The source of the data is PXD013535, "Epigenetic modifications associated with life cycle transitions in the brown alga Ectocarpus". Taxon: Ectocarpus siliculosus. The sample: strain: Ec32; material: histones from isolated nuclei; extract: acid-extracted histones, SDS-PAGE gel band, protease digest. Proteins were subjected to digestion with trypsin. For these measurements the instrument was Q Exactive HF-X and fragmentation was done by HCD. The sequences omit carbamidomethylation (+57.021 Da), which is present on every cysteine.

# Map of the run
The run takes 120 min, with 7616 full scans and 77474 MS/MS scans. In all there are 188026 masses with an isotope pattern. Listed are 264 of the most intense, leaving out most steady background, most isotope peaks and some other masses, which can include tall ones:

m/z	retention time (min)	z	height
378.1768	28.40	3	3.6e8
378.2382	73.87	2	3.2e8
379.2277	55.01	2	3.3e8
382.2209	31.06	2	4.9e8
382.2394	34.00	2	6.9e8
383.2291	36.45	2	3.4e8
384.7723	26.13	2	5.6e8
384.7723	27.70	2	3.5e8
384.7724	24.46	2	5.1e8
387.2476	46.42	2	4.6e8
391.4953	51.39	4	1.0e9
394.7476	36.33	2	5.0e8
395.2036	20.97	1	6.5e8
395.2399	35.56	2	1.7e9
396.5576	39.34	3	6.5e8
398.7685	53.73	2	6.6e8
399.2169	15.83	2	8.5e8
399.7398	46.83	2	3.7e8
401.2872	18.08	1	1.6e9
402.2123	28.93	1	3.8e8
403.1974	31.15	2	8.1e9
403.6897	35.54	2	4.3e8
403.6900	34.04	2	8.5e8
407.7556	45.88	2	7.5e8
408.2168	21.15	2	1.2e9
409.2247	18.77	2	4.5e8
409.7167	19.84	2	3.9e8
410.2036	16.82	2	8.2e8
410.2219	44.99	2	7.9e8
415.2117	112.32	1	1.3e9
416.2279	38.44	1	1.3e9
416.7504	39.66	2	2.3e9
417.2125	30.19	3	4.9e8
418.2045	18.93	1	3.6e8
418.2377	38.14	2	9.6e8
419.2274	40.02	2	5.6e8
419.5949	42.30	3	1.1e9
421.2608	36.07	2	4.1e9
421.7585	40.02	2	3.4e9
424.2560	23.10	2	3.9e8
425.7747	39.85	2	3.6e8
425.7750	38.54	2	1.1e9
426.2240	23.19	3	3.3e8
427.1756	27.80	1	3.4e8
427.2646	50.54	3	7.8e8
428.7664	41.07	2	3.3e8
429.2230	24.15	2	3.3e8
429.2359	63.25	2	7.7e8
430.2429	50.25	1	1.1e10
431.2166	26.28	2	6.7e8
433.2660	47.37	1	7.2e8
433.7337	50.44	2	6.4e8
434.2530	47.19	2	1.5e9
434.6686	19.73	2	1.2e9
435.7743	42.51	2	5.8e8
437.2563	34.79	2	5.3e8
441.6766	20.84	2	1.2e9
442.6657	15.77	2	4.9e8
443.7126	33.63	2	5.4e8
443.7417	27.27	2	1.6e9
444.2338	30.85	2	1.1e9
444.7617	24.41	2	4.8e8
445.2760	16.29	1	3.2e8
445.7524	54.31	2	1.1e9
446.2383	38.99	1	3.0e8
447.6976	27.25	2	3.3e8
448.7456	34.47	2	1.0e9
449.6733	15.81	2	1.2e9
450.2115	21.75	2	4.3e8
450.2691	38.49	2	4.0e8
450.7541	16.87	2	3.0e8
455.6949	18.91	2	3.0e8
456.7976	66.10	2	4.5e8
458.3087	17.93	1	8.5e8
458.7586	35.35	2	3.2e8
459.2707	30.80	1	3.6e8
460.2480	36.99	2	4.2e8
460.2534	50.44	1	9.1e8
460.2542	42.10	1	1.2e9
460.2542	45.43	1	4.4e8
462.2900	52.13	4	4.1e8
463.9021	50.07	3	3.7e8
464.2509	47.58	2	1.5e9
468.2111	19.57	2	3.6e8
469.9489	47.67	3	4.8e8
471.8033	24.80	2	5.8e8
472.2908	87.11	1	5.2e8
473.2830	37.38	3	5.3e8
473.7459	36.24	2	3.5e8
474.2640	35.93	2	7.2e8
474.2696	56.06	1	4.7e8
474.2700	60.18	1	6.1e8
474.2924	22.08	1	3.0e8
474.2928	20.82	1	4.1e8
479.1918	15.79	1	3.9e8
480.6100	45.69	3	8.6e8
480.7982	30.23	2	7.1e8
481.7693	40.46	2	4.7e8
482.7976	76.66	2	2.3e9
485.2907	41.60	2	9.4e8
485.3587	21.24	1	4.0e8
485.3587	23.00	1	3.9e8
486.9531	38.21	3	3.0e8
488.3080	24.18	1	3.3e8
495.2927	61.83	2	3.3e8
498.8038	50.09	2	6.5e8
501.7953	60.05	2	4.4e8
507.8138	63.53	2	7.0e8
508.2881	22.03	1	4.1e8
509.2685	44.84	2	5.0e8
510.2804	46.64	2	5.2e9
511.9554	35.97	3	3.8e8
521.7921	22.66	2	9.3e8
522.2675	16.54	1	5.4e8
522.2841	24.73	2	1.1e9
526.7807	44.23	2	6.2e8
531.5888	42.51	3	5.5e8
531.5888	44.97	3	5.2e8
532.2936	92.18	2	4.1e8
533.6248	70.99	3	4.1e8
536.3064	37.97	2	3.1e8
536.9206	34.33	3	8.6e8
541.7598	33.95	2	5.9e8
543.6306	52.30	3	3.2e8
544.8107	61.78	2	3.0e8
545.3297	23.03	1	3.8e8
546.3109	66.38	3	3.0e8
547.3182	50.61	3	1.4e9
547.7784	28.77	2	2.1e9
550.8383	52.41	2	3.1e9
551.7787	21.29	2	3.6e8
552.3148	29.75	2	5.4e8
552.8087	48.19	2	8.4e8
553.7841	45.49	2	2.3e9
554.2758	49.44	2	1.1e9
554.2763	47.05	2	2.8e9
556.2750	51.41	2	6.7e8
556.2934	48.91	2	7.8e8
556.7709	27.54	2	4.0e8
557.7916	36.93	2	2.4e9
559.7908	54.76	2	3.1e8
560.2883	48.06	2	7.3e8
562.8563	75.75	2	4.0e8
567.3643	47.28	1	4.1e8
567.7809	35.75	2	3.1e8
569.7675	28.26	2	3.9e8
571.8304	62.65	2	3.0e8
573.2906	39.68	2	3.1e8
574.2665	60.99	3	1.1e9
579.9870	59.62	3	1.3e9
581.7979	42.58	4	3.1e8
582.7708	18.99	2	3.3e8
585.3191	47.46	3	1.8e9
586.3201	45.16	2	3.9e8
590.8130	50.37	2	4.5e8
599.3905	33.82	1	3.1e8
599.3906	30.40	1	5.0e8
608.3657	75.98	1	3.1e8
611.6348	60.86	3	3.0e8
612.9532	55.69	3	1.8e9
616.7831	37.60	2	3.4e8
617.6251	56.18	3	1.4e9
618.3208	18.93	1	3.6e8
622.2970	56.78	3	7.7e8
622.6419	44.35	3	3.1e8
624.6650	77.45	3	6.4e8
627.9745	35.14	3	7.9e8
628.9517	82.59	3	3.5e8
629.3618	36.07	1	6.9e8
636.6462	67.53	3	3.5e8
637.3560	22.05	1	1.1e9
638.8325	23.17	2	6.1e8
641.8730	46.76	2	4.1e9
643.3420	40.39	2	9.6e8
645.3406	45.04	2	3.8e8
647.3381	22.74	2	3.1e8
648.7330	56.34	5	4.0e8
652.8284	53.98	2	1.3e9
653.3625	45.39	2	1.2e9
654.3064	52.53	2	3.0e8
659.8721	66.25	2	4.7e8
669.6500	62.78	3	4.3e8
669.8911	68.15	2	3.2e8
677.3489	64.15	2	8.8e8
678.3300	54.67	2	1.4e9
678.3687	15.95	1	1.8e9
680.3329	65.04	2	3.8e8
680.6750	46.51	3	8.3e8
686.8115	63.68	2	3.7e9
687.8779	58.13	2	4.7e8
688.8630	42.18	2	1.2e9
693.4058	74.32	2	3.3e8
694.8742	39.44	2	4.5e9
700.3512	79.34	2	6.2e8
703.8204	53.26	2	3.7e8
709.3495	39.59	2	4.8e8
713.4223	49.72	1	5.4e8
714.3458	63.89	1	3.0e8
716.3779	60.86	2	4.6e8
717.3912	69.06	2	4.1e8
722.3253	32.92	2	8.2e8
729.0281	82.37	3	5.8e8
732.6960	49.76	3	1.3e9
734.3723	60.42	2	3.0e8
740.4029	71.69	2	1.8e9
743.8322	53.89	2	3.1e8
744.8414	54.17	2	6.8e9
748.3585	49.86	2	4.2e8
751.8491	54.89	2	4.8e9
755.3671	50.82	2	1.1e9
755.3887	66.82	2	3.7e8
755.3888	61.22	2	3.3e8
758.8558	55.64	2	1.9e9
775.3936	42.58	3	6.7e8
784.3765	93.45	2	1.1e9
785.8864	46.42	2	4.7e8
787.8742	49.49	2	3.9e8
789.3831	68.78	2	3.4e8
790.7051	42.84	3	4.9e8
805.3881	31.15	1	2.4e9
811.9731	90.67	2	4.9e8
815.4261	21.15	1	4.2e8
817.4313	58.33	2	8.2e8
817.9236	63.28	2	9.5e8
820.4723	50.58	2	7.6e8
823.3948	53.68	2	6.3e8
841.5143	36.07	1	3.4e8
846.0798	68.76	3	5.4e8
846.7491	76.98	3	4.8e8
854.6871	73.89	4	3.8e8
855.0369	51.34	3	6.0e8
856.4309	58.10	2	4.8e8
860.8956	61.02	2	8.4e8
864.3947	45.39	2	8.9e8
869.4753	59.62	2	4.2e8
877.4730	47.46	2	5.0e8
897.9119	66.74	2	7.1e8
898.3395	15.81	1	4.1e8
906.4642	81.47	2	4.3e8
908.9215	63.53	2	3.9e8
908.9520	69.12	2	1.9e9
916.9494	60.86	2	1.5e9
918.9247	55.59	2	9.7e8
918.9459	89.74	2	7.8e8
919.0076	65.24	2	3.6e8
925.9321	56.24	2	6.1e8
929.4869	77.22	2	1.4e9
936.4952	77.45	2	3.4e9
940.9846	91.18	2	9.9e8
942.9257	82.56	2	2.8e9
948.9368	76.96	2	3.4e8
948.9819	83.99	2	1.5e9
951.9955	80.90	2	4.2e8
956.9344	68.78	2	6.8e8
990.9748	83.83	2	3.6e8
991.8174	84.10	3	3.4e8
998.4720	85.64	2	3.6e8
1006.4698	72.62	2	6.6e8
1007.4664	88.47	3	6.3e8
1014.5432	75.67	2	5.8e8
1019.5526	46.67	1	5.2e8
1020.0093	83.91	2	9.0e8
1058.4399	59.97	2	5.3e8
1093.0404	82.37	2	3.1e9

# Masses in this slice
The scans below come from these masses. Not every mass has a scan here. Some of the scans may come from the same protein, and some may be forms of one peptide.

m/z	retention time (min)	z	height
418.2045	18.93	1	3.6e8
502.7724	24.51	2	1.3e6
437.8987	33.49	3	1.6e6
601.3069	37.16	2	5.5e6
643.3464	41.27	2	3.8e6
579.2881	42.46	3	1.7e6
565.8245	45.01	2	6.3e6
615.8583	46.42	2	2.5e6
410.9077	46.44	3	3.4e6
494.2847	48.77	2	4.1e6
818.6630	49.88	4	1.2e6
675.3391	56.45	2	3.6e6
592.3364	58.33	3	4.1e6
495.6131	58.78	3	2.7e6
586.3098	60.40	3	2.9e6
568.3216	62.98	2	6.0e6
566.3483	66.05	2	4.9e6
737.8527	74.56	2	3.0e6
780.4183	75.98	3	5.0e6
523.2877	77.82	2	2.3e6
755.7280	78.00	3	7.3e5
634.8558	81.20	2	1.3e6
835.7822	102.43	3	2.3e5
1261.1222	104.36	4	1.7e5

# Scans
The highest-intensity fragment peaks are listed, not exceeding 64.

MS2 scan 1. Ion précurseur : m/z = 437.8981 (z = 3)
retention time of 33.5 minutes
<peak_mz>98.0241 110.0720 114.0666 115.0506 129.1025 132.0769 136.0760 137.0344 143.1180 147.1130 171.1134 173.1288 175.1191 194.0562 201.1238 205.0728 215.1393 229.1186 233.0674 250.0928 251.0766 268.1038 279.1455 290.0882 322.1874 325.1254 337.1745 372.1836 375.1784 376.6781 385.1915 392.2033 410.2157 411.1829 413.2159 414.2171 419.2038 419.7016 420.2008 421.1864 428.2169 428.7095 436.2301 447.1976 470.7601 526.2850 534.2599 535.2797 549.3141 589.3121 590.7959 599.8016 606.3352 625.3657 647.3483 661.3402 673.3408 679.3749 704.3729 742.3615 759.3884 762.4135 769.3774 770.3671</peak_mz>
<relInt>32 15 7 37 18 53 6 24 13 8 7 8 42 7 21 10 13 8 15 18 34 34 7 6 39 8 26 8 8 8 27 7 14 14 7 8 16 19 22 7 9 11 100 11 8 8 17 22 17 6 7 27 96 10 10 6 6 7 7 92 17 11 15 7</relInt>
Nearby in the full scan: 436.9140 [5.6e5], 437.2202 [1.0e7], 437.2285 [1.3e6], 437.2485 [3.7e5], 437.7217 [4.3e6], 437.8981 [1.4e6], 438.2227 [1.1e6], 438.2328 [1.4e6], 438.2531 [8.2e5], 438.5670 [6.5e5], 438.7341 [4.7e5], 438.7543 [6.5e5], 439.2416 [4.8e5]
Explained peaks:
- 175.1191: y1+
- 322.1874: y2+
- 414.2171: y6++
- 470.7601: y7++
- 535.2797: y8++
- 599.8016: y9++
- 673.3408: y5-NH3+
- 337.1745: y5-NH3++
- 590.7959: y9-H2O++
- 215.1393: a2+
- 110.0720: Imm-H
Ranked matches:
* LEELHPDRFR [secure]

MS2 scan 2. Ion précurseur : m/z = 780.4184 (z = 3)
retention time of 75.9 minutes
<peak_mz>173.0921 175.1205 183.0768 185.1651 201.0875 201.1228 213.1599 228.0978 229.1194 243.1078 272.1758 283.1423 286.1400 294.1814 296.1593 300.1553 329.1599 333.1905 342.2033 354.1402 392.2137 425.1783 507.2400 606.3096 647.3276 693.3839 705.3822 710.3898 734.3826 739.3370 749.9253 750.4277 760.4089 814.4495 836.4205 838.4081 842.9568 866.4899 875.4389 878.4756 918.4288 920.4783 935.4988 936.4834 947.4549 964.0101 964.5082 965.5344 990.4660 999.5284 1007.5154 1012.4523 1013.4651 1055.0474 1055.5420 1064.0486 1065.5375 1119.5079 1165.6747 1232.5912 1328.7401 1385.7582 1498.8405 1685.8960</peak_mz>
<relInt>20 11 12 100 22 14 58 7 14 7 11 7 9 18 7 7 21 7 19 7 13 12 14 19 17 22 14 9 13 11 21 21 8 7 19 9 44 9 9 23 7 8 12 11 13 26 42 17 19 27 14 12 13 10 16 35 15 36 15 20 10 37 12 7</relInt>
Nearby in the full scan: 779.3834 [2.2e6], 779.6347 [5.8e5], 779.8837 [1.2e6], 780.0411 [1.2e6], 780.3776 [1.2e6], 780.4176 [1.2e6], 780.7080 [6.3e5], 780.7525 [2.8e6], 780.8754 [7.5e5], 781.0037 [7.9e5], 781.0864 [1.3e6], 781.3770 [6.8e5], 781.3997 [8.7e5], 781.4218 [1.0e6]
Explained peaks:
- 294.1814: y2+
- 710.3898: y6+
- 866.4899: y7+
- 1165.6747: y10+
- 1328.7401: y11+
- 1385.7582: y12+
- 693.3839: y12++
- 1498.8405: y13+
- 749.9253: y13++
- 814.4495: y14++
- 842.9568: y15++
- 878.4756: y16++
- 935.4988: y17++
- 964.0101: y18++
- 999.5284: y19++
- 1064.0486: y20++
- 213.1599: b2+
- 342.2033: b3+
- 1055.0474: y20-H2O++
- 1055.5420: y20-NH3++
- 936.4834: b10-H2O+
- 185.1651: a2+
- 173.0921: internal TA
- 201.1228: internal SI
- 229.1194: internal VE
- 243.1078: internal AGN
- 300.1553: internal VEA
- 750.4277: y13++ iso1
- 964.5082: y18++ iso1
Ranked matches:
* LVEAGNAGEIGYSIVRPTAFFK [secure]
Looks chimeric with: EALMTTVHAM[Oxidation]TATQMVVDGTSK (3+), giving b2+ 201.0875, y4+ 392.2137, y5+ 507.2400, y6+ 606.3096, y7+ 705.3822, y8+ 836.4205

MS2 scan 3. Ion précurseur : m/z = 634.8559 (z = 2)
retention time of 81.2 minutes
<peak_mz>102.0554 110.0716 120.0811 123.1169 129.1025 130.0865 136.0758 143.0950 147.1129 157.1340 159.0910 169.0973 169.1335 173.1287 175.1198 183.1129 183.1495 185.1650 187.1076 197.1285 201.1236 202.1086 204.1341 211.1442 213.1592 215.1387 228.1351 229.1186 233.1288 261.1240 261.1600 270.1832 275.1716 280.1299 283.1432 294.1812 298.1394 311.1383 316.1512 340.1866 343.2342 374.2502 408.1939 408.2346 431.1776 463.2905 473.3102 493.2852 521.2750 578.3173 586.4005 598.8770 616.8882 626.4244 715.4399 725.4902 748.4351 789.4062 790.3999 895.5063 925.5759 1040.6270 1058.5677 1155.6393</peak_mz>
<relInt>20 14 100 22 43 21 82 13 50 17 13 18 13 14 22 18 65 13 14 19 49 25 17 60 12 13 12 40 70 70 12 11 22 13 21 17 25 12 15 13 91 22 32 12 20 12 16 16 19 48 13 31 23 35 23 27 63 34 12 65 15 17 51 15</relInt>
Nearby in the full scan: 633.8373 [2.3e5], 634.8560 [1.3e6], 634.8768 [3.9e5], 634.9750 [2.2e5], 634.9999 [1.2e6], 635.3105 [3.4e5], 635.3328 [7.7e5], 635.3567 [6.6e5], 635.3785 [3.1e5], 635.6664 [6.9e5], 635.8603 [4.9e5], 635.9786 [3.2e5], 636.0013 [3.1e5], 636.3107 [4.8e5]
Explained peaks:
- 147.1129: y1+
- 294.1812: y2+
- 748.4351: y7+
- 895.5063: y8+
- 1058.5677: y9+
- 578.3173: y10++
- 211.1442: b2+
- 521.2750: b4+
- 129.1025: y1-H2O+
- 130.0865: y1-NH3+
- 183.1495: a2+
- 493.2852: a4+
- 228.1351: internal IGG
- 408.1939: internal PYF
- 120.0811: Imm-F
- 136.0758: Imm-Y
Ranked matches:
* LPYFIGGINFK [probable]
Looks chimeric with: LDSDLVGLIPVK (2+), giving b2+ 229.1186, b3+ 316.1512, y3+ 343.2342, b4+ 431.1776, y6+ 626.4244, y7+ 725.4902

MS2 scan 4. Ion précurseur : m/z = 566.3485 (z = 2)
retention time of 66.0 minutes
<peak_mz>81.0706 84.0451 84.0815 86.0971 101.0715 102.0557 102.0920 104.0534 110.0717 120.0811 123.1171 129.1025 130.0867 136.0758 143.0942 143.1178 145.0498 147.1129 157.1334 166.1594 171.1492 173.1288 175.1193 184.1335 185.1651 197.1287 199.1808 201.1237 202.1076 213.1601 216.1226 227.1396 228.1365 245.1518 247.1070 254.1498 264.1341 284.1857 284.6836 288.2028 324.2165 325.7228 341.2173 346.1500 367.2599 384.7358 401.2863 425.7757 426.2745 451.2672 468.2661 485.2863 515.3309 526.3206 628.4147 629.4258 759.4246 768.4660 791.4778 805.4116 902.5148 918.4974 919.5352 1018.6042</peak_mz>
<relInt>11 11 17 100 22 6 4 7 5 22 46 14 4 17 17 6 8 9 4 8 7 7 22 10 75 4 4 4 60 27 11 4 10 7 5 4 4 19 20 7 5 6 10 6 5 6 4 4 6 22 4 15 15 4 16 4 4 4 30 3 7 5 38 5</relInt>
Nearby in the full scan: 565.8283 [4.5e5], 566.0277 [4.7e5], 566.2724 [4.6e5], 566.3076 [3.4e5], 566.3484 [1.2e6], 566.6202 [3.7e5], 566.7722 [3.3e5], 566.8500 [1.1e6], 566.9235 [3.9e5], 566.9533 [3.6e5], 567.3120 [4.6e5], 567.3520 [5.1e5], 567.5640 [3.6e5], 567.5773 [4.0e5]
Explained peaks:
- 175.1193: y1+
- 288.2028: y2+
- 401.2863: y3+
- 515.3309: y4+
- 628.4147: y5+
- 791.4778: y6+
- 919.5352: y7+
- 1018.6042: y8+
- 213.1601: b2+
- 341.2173: b3+
- 902.5148: y7-NH3+
- 185.1651: a2+
- 228.1365: internal VQ
- 84.0451: Imm-Q-NH3
- 86.0971: Imm-L/I
- 101.0715: Imm-Q
- 136.0758: Imm-Y
Ranked matches:
* IVQYINLIR [secure]

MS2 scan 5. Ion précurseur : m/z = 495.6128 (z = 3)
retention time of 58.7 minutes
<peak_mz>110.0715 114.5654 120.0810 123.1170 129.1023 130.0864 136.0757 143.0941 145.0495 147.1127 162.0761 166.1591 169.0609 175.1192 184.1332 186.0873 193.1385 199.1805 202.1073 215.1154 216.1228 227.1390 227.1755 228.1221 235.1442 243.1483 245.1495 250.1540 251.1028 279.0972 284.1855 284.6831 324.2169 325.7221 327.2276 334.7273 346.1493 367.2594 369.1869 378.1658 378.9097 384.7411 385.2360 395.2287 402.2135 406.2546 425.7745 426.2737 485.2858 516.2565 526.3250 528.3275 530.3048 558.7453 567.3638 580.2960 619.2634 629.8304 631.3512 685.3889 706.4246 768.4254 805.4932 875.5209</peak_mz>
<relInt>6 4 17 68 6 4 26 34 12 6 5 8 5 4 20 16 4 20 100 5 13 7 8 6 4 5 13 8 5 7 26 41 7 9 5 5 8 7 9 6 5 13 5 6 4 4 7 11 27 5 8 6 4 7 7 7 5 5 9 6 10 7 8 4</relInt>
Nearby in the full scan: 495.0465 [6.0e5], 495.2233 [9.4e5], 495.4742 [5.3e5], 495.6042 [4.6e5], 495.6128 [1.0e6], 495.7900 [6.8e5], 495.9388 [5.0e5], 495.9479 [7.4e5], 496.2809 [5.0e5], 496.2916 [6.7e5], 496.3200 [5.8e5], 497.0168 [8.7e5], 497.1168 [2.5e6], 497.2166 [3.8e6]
Explained peaks:
- 175.1192: y1+
- 530.3048: y4+
- 631.3512: y5+
- 580.2960: y9++
- 629.8304: y10++
- 227.1755: b2+
- 199.1805: a2+
- 110.0715: Imm-H
- 136.0757: Imm-Y
Ranked matches:
* LLVYDLHTLQNR [probable]

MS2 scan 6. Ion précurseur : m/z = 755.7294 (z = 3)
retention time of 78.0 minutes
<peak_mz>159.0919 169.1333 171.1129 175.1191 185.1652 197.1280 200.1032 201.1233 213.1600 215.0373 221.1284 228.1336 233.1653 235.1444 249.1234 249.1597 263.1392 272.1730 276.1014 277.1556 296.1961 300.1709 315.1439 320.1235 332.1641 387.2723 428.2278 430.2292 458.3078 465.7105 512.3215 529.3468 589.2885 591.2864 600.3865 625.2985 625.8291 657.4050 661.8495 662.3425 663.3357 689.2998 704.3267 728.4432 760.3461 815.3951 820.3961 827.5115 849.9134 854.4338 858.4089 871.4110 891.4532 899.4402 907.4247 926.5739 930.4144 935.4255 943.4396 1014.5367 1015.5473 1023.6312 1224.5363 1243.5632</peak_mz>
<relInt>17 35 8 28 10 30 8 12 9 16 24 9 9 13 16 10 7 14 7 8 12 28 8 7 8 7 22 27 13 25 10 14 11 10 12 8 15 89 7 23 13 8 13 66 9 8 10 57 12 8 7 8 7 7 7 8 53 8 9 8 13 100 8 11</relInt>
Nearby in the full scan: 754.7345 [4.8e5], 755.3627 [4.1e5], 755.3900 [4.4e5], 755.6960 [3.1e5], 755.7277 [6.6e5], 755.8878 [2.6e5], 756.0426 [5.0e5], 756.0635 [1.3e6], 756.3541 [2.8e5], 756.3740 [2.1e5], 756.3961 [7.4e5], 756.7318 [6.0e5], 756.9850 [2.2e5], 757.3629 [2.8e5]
Explained peaks:
- 175.1191: y1+
- 387.2723: y3+
- 458.3078: y4+
- 529.3468: y5+
- 600.3865: y6+
- 657.4050: y7+
- 728.4432: y8+
- 827.5115: y9+
- 926.5739: y10+
- 1023.6312: y11+
- 512.3215: y11++
- 300.1709: b2+
- 428.2278: b3+
- 591.2864: b4+
- 820.3961: b7+
- 907.4247: b8+
- 1224.5363: b11-H2O+
- 272.1730: a2+
- 169.1333: internal PV-CO
- 171.1129: internal VA
- 185.1652: internal LV-CO
- 197.1280: internal PV
- 200.1032: internal AGA
- 213.1600: internal LV
- 228.1336: internal VAG
- 296.1961: internal PVV
- 315.1439: internal WQ
- 159.0919: Imm-W
Ranked matches:
* LWQYAGTSM[Oxidation]STPVVAGAAALVR [secure]

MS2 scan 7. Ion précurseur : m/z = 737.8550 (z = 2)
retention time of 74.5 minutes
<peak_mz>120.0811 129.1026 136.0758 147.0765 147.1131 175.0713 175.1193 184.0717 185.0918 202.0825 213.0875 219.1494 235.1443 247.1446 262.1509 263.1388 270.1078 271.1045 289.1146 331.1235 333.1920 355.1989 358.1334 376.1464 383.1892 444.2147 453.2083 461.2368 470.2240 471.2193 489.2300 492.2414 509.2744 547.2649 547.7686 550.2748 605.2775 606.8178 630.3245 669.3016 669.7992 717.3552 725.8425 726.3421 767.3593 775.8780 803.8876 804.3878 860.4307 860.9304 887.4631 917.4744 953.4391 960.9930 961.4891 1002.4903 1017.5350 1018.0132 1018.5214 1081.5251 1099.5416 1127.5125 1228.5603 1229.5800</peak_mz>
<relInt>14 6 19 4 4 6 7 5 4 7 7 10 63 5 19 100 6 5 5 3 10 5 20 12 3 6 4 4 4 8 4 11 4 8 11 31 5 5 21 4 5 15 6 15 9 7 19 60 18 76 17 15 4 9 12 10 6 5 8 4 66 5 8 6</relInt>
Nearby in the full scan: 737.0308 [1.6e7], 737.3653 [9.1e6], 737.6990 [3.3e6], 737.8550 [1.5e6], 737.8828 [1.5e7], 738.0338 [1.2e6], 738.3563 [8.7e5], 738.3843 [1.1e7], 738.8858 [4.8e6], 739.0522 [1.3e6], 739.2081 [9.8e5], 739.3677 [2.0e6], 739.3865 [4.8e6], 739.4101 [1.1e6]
Explained peaks:
- 175.1193: y1+
- 262.1509: y2+
- 1127.5125: y10+
- 1228.5603: y11+
- 247.1446: b2+
- 219.1494: a2+
- 120.0811: Imm-F
Ranked matches:
* VFTGGDFNFDLSR [probable]
Looks chimeric with: SSNSILGVLEDVSSRGDTESR (3+), giving b2+ 175.0713, b3+ 289.1146, b4+ 376.1464, b5+ 489.2300, y4+ 492.2414

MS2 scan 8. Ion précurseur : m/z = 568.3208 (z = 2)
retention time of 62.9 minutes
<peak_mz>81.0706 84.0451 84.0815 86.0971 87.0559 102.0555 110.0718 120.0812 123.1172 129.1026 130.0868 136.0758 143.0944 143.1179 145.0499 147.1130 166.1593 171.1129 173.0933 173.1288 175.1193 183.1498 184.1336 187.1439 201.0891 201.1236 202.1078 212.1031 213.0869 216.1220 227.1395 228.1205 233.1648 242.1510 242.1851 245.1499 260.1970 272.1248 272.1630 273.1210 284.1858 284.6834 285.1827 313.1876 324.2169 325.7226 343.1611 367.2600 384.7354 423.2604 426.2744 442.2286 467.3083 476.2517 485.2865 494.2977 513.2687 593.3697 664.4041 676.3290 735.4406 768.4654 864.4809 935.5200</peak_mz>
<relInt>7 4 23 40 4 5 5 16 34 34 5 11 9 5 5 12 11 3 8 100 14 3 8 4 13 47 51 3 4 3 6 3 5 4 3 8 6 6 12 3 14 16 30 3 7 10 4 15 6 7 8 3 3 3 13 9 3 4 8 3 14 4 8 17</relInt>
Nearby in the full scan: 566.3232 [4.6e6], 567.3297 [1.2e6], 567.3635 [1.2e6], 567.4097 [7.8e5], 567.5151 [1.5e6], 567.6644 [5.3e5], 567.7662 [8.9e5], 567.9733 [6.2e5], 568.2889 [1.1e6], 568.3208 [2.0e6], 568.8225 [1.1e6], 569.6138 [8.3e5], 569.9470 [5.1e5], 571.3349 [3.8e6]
Explained peaks:
- 147.1130: y1+
- 260.1970: y2+
- 423.2604: y3+
- 494.2977: y4+
- 593.3697: y5+
- 664.4041: y6+
- 735.4406: y7+
- 864.4809: y8+
- 935.5200: y9+
- 201.1236: b2+
- 272.1630: b3+
- 129.1026: y1-H2O+
- 130.0868: y1-NH3+
- 242.1851: y2-H2O+
- 173.1288: a2+
- 242.1510: internal AAV
- 272.1248: internal AEA
- 313.1876: internal AAVA
- 343.1611: internal AEAA
- 84.0451: Imm-E-H2O
- 84.0815: Imm-K-NH3
- 86.0971: Imm-L/I
- 102.0555: Imm-E
- 136.0758: Imm-Y
Ranked matches:
* SLAEAAVAYIK [secure]

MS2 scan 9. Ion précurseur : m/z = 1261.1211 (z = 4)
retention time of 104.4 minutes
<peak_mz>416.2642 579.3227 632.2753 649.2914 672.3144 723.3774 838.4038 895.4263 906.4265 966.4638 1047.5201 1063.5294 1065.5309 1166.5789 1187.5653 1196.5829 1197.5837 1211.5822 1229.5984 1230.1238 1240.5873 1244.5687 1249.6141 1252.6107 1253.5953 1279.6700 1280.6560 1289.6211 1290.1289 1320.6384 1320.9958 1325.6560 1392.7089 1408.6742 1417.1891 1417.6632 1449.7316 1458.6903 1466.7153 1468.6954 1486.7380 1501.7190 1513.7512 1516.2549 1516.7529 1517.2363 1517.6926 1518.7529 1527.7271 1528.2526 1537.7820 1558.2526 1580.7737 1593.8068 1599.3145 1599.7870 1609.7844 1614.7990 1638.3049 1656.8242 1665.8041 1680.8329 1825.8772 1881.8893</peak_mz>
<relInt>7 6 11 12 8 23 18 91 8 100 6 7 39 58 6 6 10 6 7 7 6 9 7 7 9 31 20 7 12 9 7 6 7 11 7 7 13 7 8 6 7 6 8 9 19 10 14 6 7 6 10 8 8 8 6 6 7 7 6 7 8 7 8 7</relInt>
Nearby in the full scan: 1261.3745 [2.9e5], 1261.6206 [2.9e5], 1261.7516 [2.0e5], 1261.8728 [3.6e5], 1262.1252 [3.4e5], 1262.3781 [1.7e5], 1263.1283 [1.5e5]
Explained peaks: no ion series assigned
Ranked matches: no reliable match

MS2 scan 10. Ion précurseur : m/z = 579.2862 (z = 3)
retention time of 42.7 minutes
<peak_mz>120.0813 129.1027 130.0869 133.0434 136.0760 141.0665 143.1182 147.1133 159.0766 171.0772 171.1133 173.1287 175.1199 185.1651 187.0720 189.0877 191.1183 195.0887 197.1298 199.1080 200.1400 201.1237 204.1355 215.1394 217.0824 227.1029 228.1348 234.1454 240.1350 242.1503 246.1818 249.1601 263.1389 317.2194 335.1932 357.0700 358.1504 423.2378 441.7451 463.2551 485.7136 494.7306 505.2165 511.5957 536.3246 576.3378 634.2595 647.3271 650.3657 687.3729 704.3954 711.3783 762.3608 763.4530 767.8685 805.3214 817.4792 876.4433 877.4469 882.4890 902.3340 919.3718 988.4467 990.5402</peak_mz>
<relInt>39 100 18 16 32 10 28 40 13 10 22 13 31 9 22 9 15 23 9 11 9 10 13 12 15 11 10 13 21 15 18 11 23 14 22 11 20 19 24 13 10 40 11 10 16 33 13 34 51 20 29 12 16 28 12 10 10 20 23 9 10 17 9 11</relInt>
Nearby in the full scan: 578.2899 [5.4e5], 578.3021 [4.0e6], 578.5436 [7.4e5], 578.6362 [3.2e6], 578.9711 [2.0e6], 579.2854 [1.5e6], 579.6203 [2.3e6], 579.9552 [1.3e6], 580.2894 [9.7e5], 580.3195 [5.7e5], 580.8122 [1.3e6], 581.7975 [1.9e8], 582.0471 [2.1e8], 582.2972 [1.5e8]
Explained peaks:
- 147.1133: y1+
- 234.1454: y2+
- 335.1932: y3+
- 463.2551: y4+
- 576.3378: y5+
- 704.3954: y6+
- 817.4792: y7+
- 195.0887: b2+
- 358.1504: b3+
- 505.2165: b4+
- 634.2595: b5+
- 805.3214: b7+
- 919.3718: b8+
- 129.1027: y1-H2O+
- 130.0869: y1-NH3+
- 687.3729: y6-NH3+
- 902.3340: b8-NH3+
- 120.0813: Imm-F
- 136.0760: Imm-Y
Ranked matches:
* GHYFENGNIQLQTSK [secure]

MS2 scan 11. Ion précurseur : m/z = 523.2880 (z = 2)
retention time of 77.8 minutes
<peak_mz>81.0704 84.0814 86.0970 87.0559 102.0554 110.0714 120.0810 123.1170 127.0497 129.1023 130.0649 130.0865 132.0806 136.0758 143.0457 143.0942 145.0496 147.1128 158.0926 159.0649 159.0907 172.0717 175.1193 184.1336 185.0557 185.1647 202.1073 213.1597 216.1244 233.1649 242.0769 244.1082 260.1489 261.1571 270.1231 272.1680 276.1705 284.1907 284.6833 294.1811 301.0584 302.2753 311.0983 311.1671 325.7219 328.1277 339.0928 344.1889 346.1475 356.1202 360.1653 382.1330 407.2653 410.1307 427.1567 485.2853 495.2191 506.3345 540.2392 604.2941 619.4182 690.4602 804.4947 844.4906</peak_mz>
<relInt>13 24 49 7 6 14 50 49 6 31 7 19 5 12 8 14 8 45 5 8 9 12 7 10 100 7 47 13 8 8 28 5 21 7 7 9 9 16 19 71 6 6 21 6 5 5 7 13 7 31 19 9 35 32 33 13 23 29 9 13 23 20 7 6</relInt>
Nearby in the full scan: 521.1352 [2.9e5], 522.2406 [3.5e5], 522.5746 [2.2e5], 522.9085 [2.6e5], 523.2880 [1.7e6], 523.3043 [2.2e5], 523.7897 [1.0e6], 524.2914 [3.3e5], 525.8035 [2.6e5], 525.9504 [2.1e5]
Explained peaks: no ion series assigned
Ranked matches: none found

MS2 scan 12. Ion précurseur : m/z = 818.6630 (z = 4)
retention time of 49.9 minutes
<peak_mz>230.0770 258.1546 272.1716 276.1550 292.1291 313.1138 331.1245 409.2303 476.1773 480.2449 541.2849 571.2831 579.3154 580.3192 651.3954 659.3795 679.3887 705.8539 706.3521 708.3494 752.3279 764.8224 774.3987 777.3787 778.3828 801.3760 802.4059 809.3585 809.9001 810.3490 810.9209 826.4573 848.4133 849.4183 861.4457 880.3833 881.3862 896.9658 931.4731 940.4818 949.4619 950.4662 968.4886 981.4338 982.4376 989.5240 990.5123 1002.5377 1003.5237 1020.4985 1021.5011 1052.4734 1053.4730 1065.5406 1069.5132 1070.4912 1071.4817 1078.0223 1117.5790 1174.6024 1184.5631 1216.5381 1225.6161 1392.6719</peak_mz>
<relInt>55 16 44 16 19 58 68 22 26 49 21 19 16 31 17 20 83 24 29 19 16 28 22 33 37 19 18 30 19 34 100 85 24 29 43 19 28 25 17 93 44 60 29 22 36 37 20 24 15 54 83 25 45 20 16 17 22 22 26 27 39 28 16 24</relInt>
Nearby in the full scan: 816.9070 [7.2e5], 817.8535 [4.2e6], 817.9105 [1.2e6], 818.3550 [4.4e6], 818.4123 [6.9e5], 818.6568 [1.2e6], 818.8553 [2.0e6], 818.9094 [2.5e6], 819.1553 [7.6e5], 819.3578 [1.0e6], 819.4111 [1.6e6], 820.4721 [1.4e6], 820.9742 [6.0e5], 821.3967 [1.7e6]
Explained peaks: no ion series assigned
Ranked matches: unidentified

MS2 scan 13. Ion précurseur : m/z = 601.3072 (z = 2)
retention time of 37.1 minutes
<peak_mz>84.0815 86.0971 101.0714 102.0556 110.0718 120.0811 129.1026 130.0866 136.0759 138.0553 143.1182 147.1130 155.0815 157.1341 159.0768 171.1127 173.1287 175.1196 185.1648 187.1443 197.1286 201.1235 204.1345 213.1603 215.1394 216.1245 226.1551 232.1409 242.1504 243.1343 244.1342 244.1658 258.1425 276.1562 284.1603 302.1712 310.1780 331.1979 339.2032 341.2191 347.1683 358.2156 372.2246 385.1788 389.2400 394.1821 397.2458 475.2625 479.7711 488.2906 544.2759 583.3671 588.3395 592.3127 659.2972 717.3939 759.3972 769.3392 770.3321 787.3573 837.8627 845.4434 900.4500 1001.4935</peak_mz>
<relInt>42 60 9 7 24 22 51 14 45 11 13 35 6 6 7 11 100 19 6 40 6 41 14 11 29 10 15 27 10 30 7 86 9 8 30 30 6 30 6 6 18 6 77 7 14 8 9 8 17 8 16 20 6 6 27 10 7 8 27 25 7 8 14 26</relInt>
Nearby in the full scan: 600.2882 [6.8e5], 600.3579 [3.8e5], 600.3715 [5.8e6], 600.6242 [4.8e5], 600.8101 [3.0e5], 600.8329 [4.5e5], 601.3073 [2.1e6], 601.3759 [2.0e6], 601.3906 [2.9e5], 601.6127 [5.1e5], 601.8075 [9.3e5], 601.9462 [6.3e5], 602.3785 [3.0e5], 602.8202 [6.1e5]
Explained peaks:
- 147.1130: y1+
- 204.1345: y2+
- 372.2246: y4+
- 544.2759: y6+
- 659.2972: y7+
- 787.3573: y8+
- 394.1821: y8++
- 900.4500: y9+
- 1001.4935: y10+
- 201.1235: b2+
- 302.1712: b3+
- 129.1026: y1-H2O+
- 130.0866: y1-NH3+
- 258.1425: y3-NH3+
- 769.3392: y8-H2O+
- 770.3321: y8-NH3+
- 385.1788: y8-H2O++
- 284.1603: b3-H2O+
- 397.2458: b4-H2O+
- 173.1287: a2+
- 187.1443: internal IT-CO
- 197.1286: internal IT-H2O
- 215.1394: internal IT
- 242.1504: internal IQ
- 84.0815: Imm-K-NH3
- 86.0971: Imm-L/I
- 101.0714: Imm-Q
Ranked matches:
* SITIQDGDPAGK [secure]

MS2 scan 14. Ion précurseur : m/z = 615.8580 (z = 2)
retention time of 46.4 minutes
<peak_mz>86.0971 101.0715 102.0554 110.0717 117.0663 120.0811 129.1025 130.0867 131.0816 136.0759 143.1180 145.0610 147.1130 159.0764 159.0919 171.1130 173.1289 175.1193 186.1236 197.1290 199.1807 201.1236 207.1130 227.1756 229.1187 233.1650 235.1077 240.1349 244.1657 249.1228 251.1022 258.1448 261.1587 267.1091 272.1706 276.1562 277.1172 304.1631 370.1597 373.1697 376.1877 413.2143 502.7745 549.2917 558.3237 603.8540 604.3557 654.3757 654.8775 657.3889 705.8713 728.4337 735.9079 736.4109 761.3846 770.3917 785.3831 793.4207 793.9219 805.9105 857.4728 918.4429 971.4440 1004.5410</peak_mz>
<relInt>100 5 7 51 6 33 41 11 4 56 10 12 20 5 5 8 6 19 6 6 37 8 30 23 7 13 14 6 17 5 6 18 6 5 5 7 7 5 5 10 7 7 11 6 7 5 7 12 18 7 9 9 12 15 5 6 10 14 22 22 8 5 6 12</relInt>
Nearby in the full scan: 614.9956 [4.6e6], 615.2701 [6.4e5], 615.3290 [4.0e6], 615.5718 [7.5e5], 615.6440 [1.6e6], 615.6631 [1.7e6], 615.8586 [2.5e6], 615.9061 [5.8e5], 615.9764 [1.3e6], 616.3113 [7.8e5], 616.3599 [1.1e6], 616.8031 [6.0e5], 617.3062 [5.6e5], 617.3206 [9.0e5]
Explained peaks:
- 147.1130: y1+
- 244.1657: y2+
- 558.3237: y5+
- 657.3889: y6+
- 728.4337: y7+
- 857.4728: y8+
- 1004.5410: y9+
- 502.7745: y9++
- 227.1756: b2+
- 129.1025: y1-H2O+
- 130.0867: y1-NH3+
- 199.1807: a2+
- 86.0971: Imm-L/I
- 102.0554: Imm-E
- 120.0811: Imm-F
Ranked matches:
* LLFEAVGKEPK [secure]

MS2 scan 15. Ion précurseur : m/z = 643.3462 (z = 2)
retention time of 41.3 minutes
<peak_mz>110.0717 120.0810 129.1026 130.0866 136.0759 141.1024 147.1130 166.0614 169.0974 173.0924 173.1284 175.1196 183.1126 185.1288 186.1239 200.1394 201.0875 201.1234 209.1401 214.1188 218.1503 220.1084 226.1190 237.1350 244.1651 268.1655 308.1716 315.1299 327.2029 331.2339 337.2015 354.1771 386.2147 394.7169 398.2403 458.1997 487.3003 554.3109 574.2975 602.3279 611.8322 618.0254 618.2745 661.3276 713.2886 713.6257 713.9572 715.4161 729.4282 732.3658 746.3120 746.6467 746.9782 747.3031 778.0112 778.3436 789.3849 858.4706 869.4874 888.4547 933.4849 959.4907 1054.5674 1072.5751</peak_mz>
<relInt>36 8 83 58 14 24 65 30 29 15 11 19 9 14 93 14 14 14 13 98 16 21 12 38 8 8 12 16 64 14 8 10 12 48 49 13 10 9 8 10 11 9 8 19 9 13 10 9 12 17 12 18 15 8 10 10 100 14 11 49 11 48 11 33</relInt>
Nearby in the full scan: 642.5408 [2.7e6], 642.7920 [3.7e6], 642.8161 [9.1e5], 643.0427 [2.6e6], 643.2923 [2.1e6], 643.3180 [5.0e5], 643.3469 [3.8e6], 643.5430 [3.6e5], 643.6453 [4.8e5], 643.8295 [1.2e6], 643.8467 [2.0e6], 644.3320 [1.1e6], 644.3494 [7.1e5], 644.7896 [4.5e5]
Explained peaks:
- 175.1196: y1+
- 386.2147: y4+
- 574.2975: y6+
- 661.3276: y7+
- 732.3658: y8+
- 789.3849: y9+
- 888.4547: y10+
- 959.4907: y11+
- 1072.5751: y12+
- 214.1188: b2+
- 327.2029: b3+
- 398.2403: b4+
- 186.1239: a2+
- 185.1288: internal LA
Ranked matches:
* NVLAVGASTSGPGR [secure]
Looks chimeric with: PAGQAM[Oxidation]LDALQR (2+), giving b2+ 169.0974, b3+ 226.1190, b4+ 354.1771, y4+ 487.3003, y5+ 602.3279, y8+ 933.4849

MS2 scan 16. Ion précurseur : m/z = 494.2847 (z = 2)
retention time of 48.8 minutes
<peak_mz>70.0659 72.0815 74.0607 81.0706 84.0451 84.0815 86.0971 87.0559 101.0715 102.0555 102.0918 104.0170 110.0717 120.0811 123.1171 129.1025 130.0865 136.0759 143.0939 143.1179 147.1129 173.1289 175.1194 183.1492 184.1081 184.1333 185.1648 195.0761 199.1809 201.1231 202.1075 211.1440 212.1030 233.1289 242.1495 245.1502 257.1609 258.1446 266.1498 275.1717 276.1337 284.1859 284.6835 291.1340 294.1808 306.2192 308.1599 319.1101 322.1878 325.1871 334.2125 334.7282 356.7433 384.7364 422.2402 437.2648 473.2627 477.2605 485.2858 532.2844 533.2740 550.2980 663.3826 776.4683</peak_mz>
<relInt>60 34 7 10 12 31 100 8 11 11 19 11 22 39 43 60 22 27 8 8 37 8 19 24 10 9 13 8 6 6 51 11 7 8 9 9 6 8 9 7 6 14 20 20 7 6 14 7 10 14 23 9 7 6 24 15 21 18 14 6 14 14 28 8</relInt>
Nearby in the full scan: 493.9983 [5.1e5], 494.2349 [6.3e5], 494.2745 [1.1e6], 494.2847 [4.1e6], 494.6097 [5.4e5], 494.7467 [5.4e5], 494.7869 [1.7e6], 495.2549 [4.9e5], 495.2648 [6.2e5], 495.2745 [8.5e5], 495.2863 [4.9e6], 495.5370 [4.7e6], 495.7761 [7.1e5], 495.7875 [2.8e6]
Explained peaks:
- 147.1129: y1+
- 275.1717: y2+
- 422.2402: y3+
- 550.2980: y4+
- 663.3826: y5+
- 776.4683: y6+
- 437.2648: y7++
- 212.1030: b2+
- 325.1871: b3+
- 129.1025: y1-H2O+
- 130.0865: y1-NH3+
- 257.1609: y2-H2O+
- 258.1446: y2-NH3+
- 532.2844: y4-H2O+
- 533.2740: y4-NH3+
- 195.0761: b2-NH3+
- 308.1599: b3-NH3+
- 87.0559: a1+
- 184.1081: a2+
- 70.0659: Imm-P
- 84.0451: Imm-Q-NH3
- 84.0815: Imm-K-NH3
- 86.0971: Imm-L/I
- 101.0715: Imm-Q
- 120.0811: Imm-F
Ranked matches:
* NPILQFQK [secure]

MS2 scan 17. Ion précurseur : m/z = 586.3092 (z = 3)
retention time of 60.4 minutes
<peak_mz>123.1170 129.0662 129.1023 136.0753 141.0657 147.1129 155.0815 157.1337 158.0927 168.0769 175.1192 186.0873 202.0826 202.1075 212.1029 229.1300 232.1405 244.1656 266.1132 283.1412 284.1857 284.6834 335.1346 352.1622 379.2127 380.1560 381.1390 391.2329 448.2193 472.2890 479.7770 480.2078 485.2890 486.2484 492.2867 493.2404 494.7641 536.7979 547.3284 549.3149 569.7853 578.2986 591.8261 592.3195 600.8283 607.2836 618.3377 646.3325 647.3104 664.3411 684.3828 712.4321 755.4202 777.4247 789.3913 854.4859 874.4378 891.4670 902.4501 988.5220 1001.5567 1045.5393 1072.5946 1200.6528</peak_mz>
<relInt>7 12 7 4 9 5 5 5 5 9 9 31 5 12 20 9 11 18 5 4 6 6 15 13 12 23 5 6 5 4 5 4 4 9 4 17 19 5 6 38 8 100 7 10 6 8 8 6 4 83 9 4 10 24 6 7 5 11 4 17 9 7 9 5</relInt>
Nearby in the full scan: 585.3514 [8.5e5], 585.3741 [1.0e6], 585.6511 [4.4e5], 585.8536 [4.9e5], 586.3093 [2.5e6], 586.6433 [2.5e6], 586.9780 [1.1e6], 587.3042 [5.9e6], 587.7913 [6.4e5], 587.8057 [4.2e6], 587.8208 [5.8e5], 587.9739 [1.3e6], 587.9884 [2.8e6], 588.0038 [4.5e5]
Explained peaks:
- 147.1129: y1+
- 244.1656: y2+
- 391.2329: y3+
- 547.3284: y5+
- 684.3828: y6+
- 755.4202: y7+
- 854.4859: y8+
- 1001.5567: y9+
- 1072.5946: y10+
- 536.7979: y10++
- 1200.6528: y11+
- 600.8283: y11++
- 129.0662: b2+
- 186.0873: b3+
- 129.1023: y1-H2O+
- 472.2890: y4-H2O+
- 592.3195: y11-NH3++
- 168.0769: b3-H2O+
- 158.0927: a3+
Ranked matches:
* AGGANSVQAFVAHGVFPK [secure]

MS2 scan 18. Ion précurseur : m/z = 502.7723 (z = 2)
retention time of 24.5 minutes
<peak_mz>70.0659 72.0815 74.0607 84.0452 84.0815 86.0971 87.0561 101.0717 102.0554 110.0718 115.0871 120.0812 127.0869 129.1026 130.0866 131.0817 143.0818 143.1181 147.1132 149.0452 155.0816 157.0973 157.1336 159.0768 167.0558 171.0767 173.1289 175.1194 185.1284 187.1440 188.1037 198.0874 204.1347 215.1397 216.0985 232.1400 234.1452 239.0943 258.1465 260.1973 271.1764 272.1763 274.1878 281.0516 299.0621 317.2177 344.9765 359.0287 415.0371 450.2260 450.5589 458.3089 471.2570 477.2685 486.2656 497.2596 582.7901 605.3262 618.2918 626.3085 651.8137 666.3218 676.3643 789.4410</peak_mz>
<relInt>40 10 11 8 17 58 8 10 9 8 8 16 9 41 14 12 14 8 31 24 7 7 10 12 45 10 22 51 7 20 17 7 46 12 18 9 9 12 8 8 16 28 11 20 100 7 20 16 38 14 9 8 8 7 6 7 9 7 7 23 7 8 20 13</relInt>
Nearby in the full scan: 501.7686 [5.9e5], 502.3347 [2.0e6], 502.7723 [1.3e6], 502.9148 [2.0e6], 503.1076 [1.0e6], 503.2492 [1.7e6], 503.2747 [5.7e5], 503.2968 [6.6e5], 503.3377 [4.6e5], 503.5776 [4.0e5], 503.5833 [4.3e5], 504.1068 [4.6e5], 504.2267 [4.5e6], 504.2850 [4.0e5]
Explained peaks:
- 147.1132: y1+
- 234.1452: y2+
- 477.2685: y5+
- 605.3262: y6+
- 676.3643: y7+
- 789.4410: y8+
- 216.0985: b2+
- 129.1026: y1-H2O+
- 130.0866: y1-NH3+
- 198.0874: b2-H2O+
- 87.0561: a1+
- 188.1037: a2+
- 74.0607: Imm-T
- 84.0452: Imm-Q-NH3
- 84.0815: Imm-K-NH3
- 86.0971: Imm-L/I
- 101.0717: Imm-Q
Ranked matches:
* NTLAQAATSK [secure]

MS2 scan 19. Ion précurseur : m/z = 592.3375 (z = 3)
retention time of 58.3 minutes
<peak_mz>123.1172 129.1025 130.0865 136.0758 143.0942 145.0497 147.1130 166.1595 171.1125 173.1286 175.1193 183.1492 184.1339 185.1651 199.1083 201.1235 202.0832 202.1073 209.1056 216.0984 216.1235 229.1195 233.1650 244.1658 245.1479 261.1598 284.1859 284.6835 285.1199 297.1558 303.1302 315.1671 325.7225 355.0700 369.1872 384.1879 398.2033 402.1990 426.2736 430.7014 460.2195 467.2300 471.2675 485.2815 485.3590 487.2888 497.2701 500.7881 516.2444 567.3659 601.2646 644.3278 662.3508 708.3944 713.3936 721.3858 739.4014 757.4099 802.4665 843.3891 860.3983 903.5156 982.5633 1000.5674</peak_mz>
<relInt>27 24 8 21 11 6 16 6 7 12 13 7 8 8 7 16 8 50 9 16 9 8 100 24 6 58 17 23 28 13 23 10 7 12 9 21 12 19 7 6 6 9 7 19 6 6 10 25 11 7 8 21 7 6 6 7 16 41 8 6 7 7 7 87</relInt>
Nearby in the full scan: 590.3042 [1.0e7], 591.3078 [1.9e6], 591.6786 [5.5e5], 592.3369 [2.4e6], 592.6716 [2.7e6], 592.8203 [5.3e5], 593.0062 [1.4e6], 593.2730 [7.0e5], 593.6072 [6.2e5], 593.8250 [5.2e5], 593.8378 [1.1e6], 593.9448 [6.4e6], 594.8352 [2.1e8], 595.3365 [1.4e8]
Explained peaks:
- 147.1130: y1+
- 244.1658: y2+
- 802.4665: y7+
- 903.5156: y8+
- 1000.5674: y9+
- 500.7881: y9++
- 708.3944: y13++
- 261.1598: b2+
- 662.3508: b6+
- 129.1025: y1-H2O+
- 130.0865: y1-NH3+
- 982.5633: y9-H2O+
- 233.1650: a2+
- 171.1125: internal PT-CO
- 173.1286: internal VT-CO
- 199.1083: internal PT
- 201.1235: internal VT
- 202.0832: internal NS
- 216.0984: internal TN
- 285.1199: internal TNS-H2O
- 297.1558: internal VTN-H2O
- 303.1302: internal TNS
- 315.1671: internal VTN
- 402.1990: internal VTNS
- 644.3278: internal PTTTDK
Ranked matches:
* FLVTNSIPTTTDKLPK [secure]

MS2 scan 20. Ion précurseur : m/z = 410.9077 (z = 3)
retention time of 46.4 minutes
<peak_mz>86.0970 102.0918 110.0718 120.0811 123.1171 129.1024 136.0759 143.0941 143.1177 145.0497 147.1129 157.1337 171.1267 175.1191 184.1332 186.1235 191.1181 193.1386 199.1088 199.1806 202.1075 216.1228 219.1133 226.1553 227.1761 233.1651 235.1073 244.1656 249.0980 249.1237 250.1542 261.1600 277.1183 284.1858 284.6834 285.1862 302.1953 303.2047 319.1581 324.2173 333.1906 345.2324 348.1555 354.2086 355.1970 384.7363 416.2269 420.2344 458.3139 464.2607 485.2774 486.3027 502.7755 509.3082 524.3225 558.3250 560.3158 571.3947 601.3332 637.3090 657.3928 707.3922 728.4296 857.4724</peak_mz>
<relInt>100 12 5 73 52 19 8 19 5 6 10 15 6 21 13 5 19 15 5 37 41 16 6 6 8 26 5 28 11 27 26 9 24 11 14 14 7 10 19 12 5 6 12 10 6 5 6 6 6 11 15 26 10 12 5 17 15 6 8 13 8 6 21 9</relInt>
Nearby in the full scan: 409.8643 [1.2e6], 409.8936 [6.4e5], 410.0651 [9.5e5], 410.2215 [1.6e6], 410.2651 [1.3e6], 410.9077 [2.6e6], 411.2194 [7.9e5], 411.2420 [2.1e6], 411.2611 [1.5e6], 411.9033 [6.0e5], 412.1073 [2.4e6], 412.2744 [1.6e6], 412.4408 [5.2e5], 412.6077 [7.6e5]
The same neutral mass as scan 14, at another charge and at about the same time. Recurring here: that scan's b2+, y1+, y2+, y5+, y6+, y7+, y8+ and y9++.
Explained peaks:
- 147.1129: y1+
- 244.1656: y2+
- 558.3250: y5+
- 657.3928: y6+
- 728.4296: y7+
- 857.4724: y8+
- 502.7755: y9++
- 227.1761: b2+
- 129.1024: y1-H2O+
- 226.1553: y2-H2O+
- 355.1970: y3-H2O+
- 420.2344: y8-H2O++
- 485.2774: b4-H2O+
- 199.1806: a2+
- 348.1555: internal FEA
- 86.0970: Imm-L/I
- 120.0811: Imm-F
Ranked matches:
* LLFEAVGKEPK [secure]

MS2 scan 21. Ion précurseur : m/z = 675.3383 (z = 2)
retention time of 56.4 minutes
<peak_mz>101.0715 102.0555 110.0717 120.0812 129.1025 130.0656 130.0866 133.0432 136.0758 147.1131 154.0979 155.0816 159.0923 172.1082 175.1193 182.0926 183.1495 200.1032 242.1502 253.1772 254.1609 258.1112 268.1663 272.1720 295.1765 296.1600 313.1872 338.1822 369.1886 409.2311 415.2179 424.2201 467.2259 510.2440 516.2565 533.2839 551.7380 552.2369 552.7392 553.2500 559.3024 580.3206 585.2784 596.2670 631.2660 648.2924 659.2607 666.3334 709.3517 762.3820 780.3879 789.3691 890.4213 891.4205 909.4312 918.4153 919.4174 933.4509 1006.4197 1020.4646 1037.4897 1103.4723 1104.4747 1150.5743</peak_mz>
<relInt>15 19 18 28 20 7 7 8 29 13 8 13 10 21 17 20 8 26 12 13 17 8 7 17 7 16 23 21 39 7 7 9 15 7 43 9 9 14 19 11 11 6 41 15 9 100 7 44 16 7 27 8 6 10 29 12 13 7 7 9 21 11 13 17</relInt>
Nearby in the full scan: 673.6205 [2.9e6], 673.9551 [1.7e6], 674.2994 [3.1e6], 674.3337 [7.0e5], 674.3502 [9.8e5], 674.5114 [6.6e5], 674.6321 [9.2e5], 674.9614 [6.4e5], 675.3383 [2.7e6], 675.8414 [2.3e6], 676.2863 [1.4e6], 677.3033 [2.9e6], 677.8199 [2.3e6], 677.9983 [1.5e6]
Explained peaks:
- 175.1193: y1+
- 338.1822: y2+
- 467.2259: y3+
- 596.2670: y4+
- 709.3517: y5+
- 780.3879: y6+
- 909.4312: y7+
- 1037.4897: y8+
- 1150.5743: y9+
- 200.1032: b2+
- 313.1872: b3+
- 762.3820: y6-H2O+
- 891.4205: y7-H2O+
- 1020.4646: y8-NH3+
- 510.2440: y8-H2O++
- 182.0926: b2-H2O+
- 295.1765: b3-H2O+
- 296.1600: b3-NH3+
- 424.2201: b4-NH3+
- 101.0715: a1+
- 172.1082: a2+
- 666.3334: parent-H2O++
- 102.0555: Imm-E
- 136.0758: Imm-Y
Ranked matches:
* QALQEALEEYR [secure]

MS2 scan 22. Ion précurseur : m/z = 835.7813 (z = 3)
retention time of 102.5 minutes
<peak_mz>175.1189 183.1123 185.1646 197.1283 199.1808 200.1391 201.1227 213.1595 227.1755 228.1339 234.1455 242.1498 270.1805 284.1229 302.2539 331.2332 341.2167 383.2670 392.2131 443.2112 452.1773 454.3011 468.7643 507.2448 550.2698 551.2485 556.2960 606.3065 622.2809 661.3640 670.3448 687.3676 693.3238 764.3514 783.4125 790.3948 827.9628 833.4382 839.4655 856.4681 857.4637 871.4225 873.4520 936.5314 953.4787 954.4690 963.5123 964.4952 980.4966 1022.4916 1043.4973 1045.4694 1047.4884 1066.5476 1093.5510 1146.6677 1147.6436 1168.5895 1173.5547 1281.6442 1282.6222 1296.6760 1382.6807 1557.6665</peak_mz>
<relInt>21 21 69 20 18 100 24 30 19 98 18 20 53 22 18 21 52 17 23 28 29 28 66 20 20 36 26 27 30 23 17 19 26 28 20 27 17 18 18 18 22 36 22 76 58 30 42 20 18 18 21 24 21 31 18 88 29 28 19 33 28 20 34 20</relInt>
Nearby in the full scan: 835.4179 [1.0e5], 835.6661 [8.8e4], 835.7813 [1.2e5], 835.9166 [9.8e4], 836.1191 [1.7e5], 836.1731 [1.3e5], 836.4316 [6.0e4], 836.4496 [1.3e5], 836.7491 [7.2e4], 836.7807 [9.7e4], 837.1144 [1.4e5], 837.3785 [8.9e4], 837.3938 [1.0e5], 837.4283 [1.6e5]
Explained peaks:
- 331.2332: y3+
- 661.3640: y6+
- 953.4787: y8+
- 1066.5476: y9+
- 1281.6442: y12+
- 1382.6807: y13+
- 228.1339: b2+
- 341.2167: b3+
- 454.3011: b4+
- 783.4125: b7+
- 200.1391: a2+
- 242.1498: internal GLA
- 443.2112: internal IVDD
- 507.2448: internal TLYE
Ranked matches:
* NIIIVDDLVQTGGTLYECGLALK [probable]

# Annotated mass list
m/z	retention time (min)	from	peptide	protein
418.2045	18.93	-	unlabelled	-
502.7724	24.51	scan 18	NTLAQAATSK	F-actin-capping protein subunit alpha (D7FYI5)
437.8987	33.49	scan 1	LEELHPDRFR	Phosphoribosyltransferase domain-containing protein (D7G0Z8)
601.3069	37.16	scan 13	SITIQDGDPAGK	Phosphoribosyltransferase domain-containing protein (D7G0Z8)
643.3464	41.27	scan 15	NVLAVGASTSGPGR	subtilisin (D8LBZ2)
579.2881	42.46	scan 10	GHYFENGNIQLQTSK	F-actin-capping protein subunit alpha (D7FYI5)
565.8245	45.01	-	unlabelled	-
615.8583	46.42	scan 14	LLFEAVGKEPK	DVR
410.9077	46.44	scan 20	LLFEAVGKEPK	DVR
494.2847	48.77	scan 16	NPILQFQK	DVR
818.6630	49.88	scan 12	unlabelled	-
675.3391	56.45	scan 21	QALQEALEEYR	F-actin-capping protein subunit alpha (D7FYI5)
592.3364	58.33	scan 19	FLVTNSIPTTTDKLPK	Phosphoribosyltransferase domain-containing protein (D7G0Z8)
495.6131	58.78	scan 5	LLVYDLHTLQNR	Phosphoribosyltransferase domain-containing protein (D7G0Z8)
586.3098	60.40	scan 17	AGGANSVQAFVAHGVFPK	Phosphoribosyltransferase domain-containing protein (D7G0Z8)
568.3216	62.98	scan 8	SLAEAAVAYIK	F-actin-capping protein subunit alpha (D7FYI5)
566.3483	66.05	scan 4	IVQYINLIR	subtilisin (D8LBZ2)
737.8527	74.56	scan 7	VFTGGDFNFDLSR	subtilisin (D8LBZ2)
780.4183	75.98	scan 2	LVEAGNAGEIGYSIVRPTAFFK	DVR
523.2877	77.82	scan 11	unlabelled	-
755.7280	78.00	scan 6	LWQYAGTSM[Oxidation]STPVVAGAAALVR	subtilisin (D8LBZ2)
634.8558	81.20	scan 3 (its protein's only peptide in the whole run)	LPYFIGGINFK	Monooxygenase domain-containing protein (D7FZ04) (rests on one peptide)
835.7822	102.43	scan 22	NIIIVDDLVQTGGTLYECGLALK	Phosphoribosyltransferase domain-containing protein (D7G0Z8)
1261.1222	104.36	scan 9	unlabelled	-

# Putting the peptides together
- Scans 1, 5, 13, 17, 19 and 22: 6 peptides of Phosphoribosyltransferase domain-containing protein (Esi_0420_0016, D7G0Z8). These scans cover residues 42-51, 156-167, 232-284 and 302-317 of its 340 residues.
- Scans 2, 14, 16 and 20: 3 peptides of Divinyl chlorophyllide a 8-vinyl-reductase, chloroplastic (DVR, D7FPA5). These scans cover residues 122-129, 138-159 and 228-238 of its 346 residues.
- Scans 4, 6, 7 and 15: 4 peptides of subtilisin (Esi_0010_0078, D8LBZ2). These scans cover residues 225-237, 240-248, 487-500 and 563-584 of its 623 residues.
- Scans 8, 10, 18 and 21: 4 peptides of F-actin-capping protein subunit alpha (Esi_0345_0013, D7FYI5). These scans cover residues 134-144, 209-223, 237-247 and 294-303 of its 303 residues.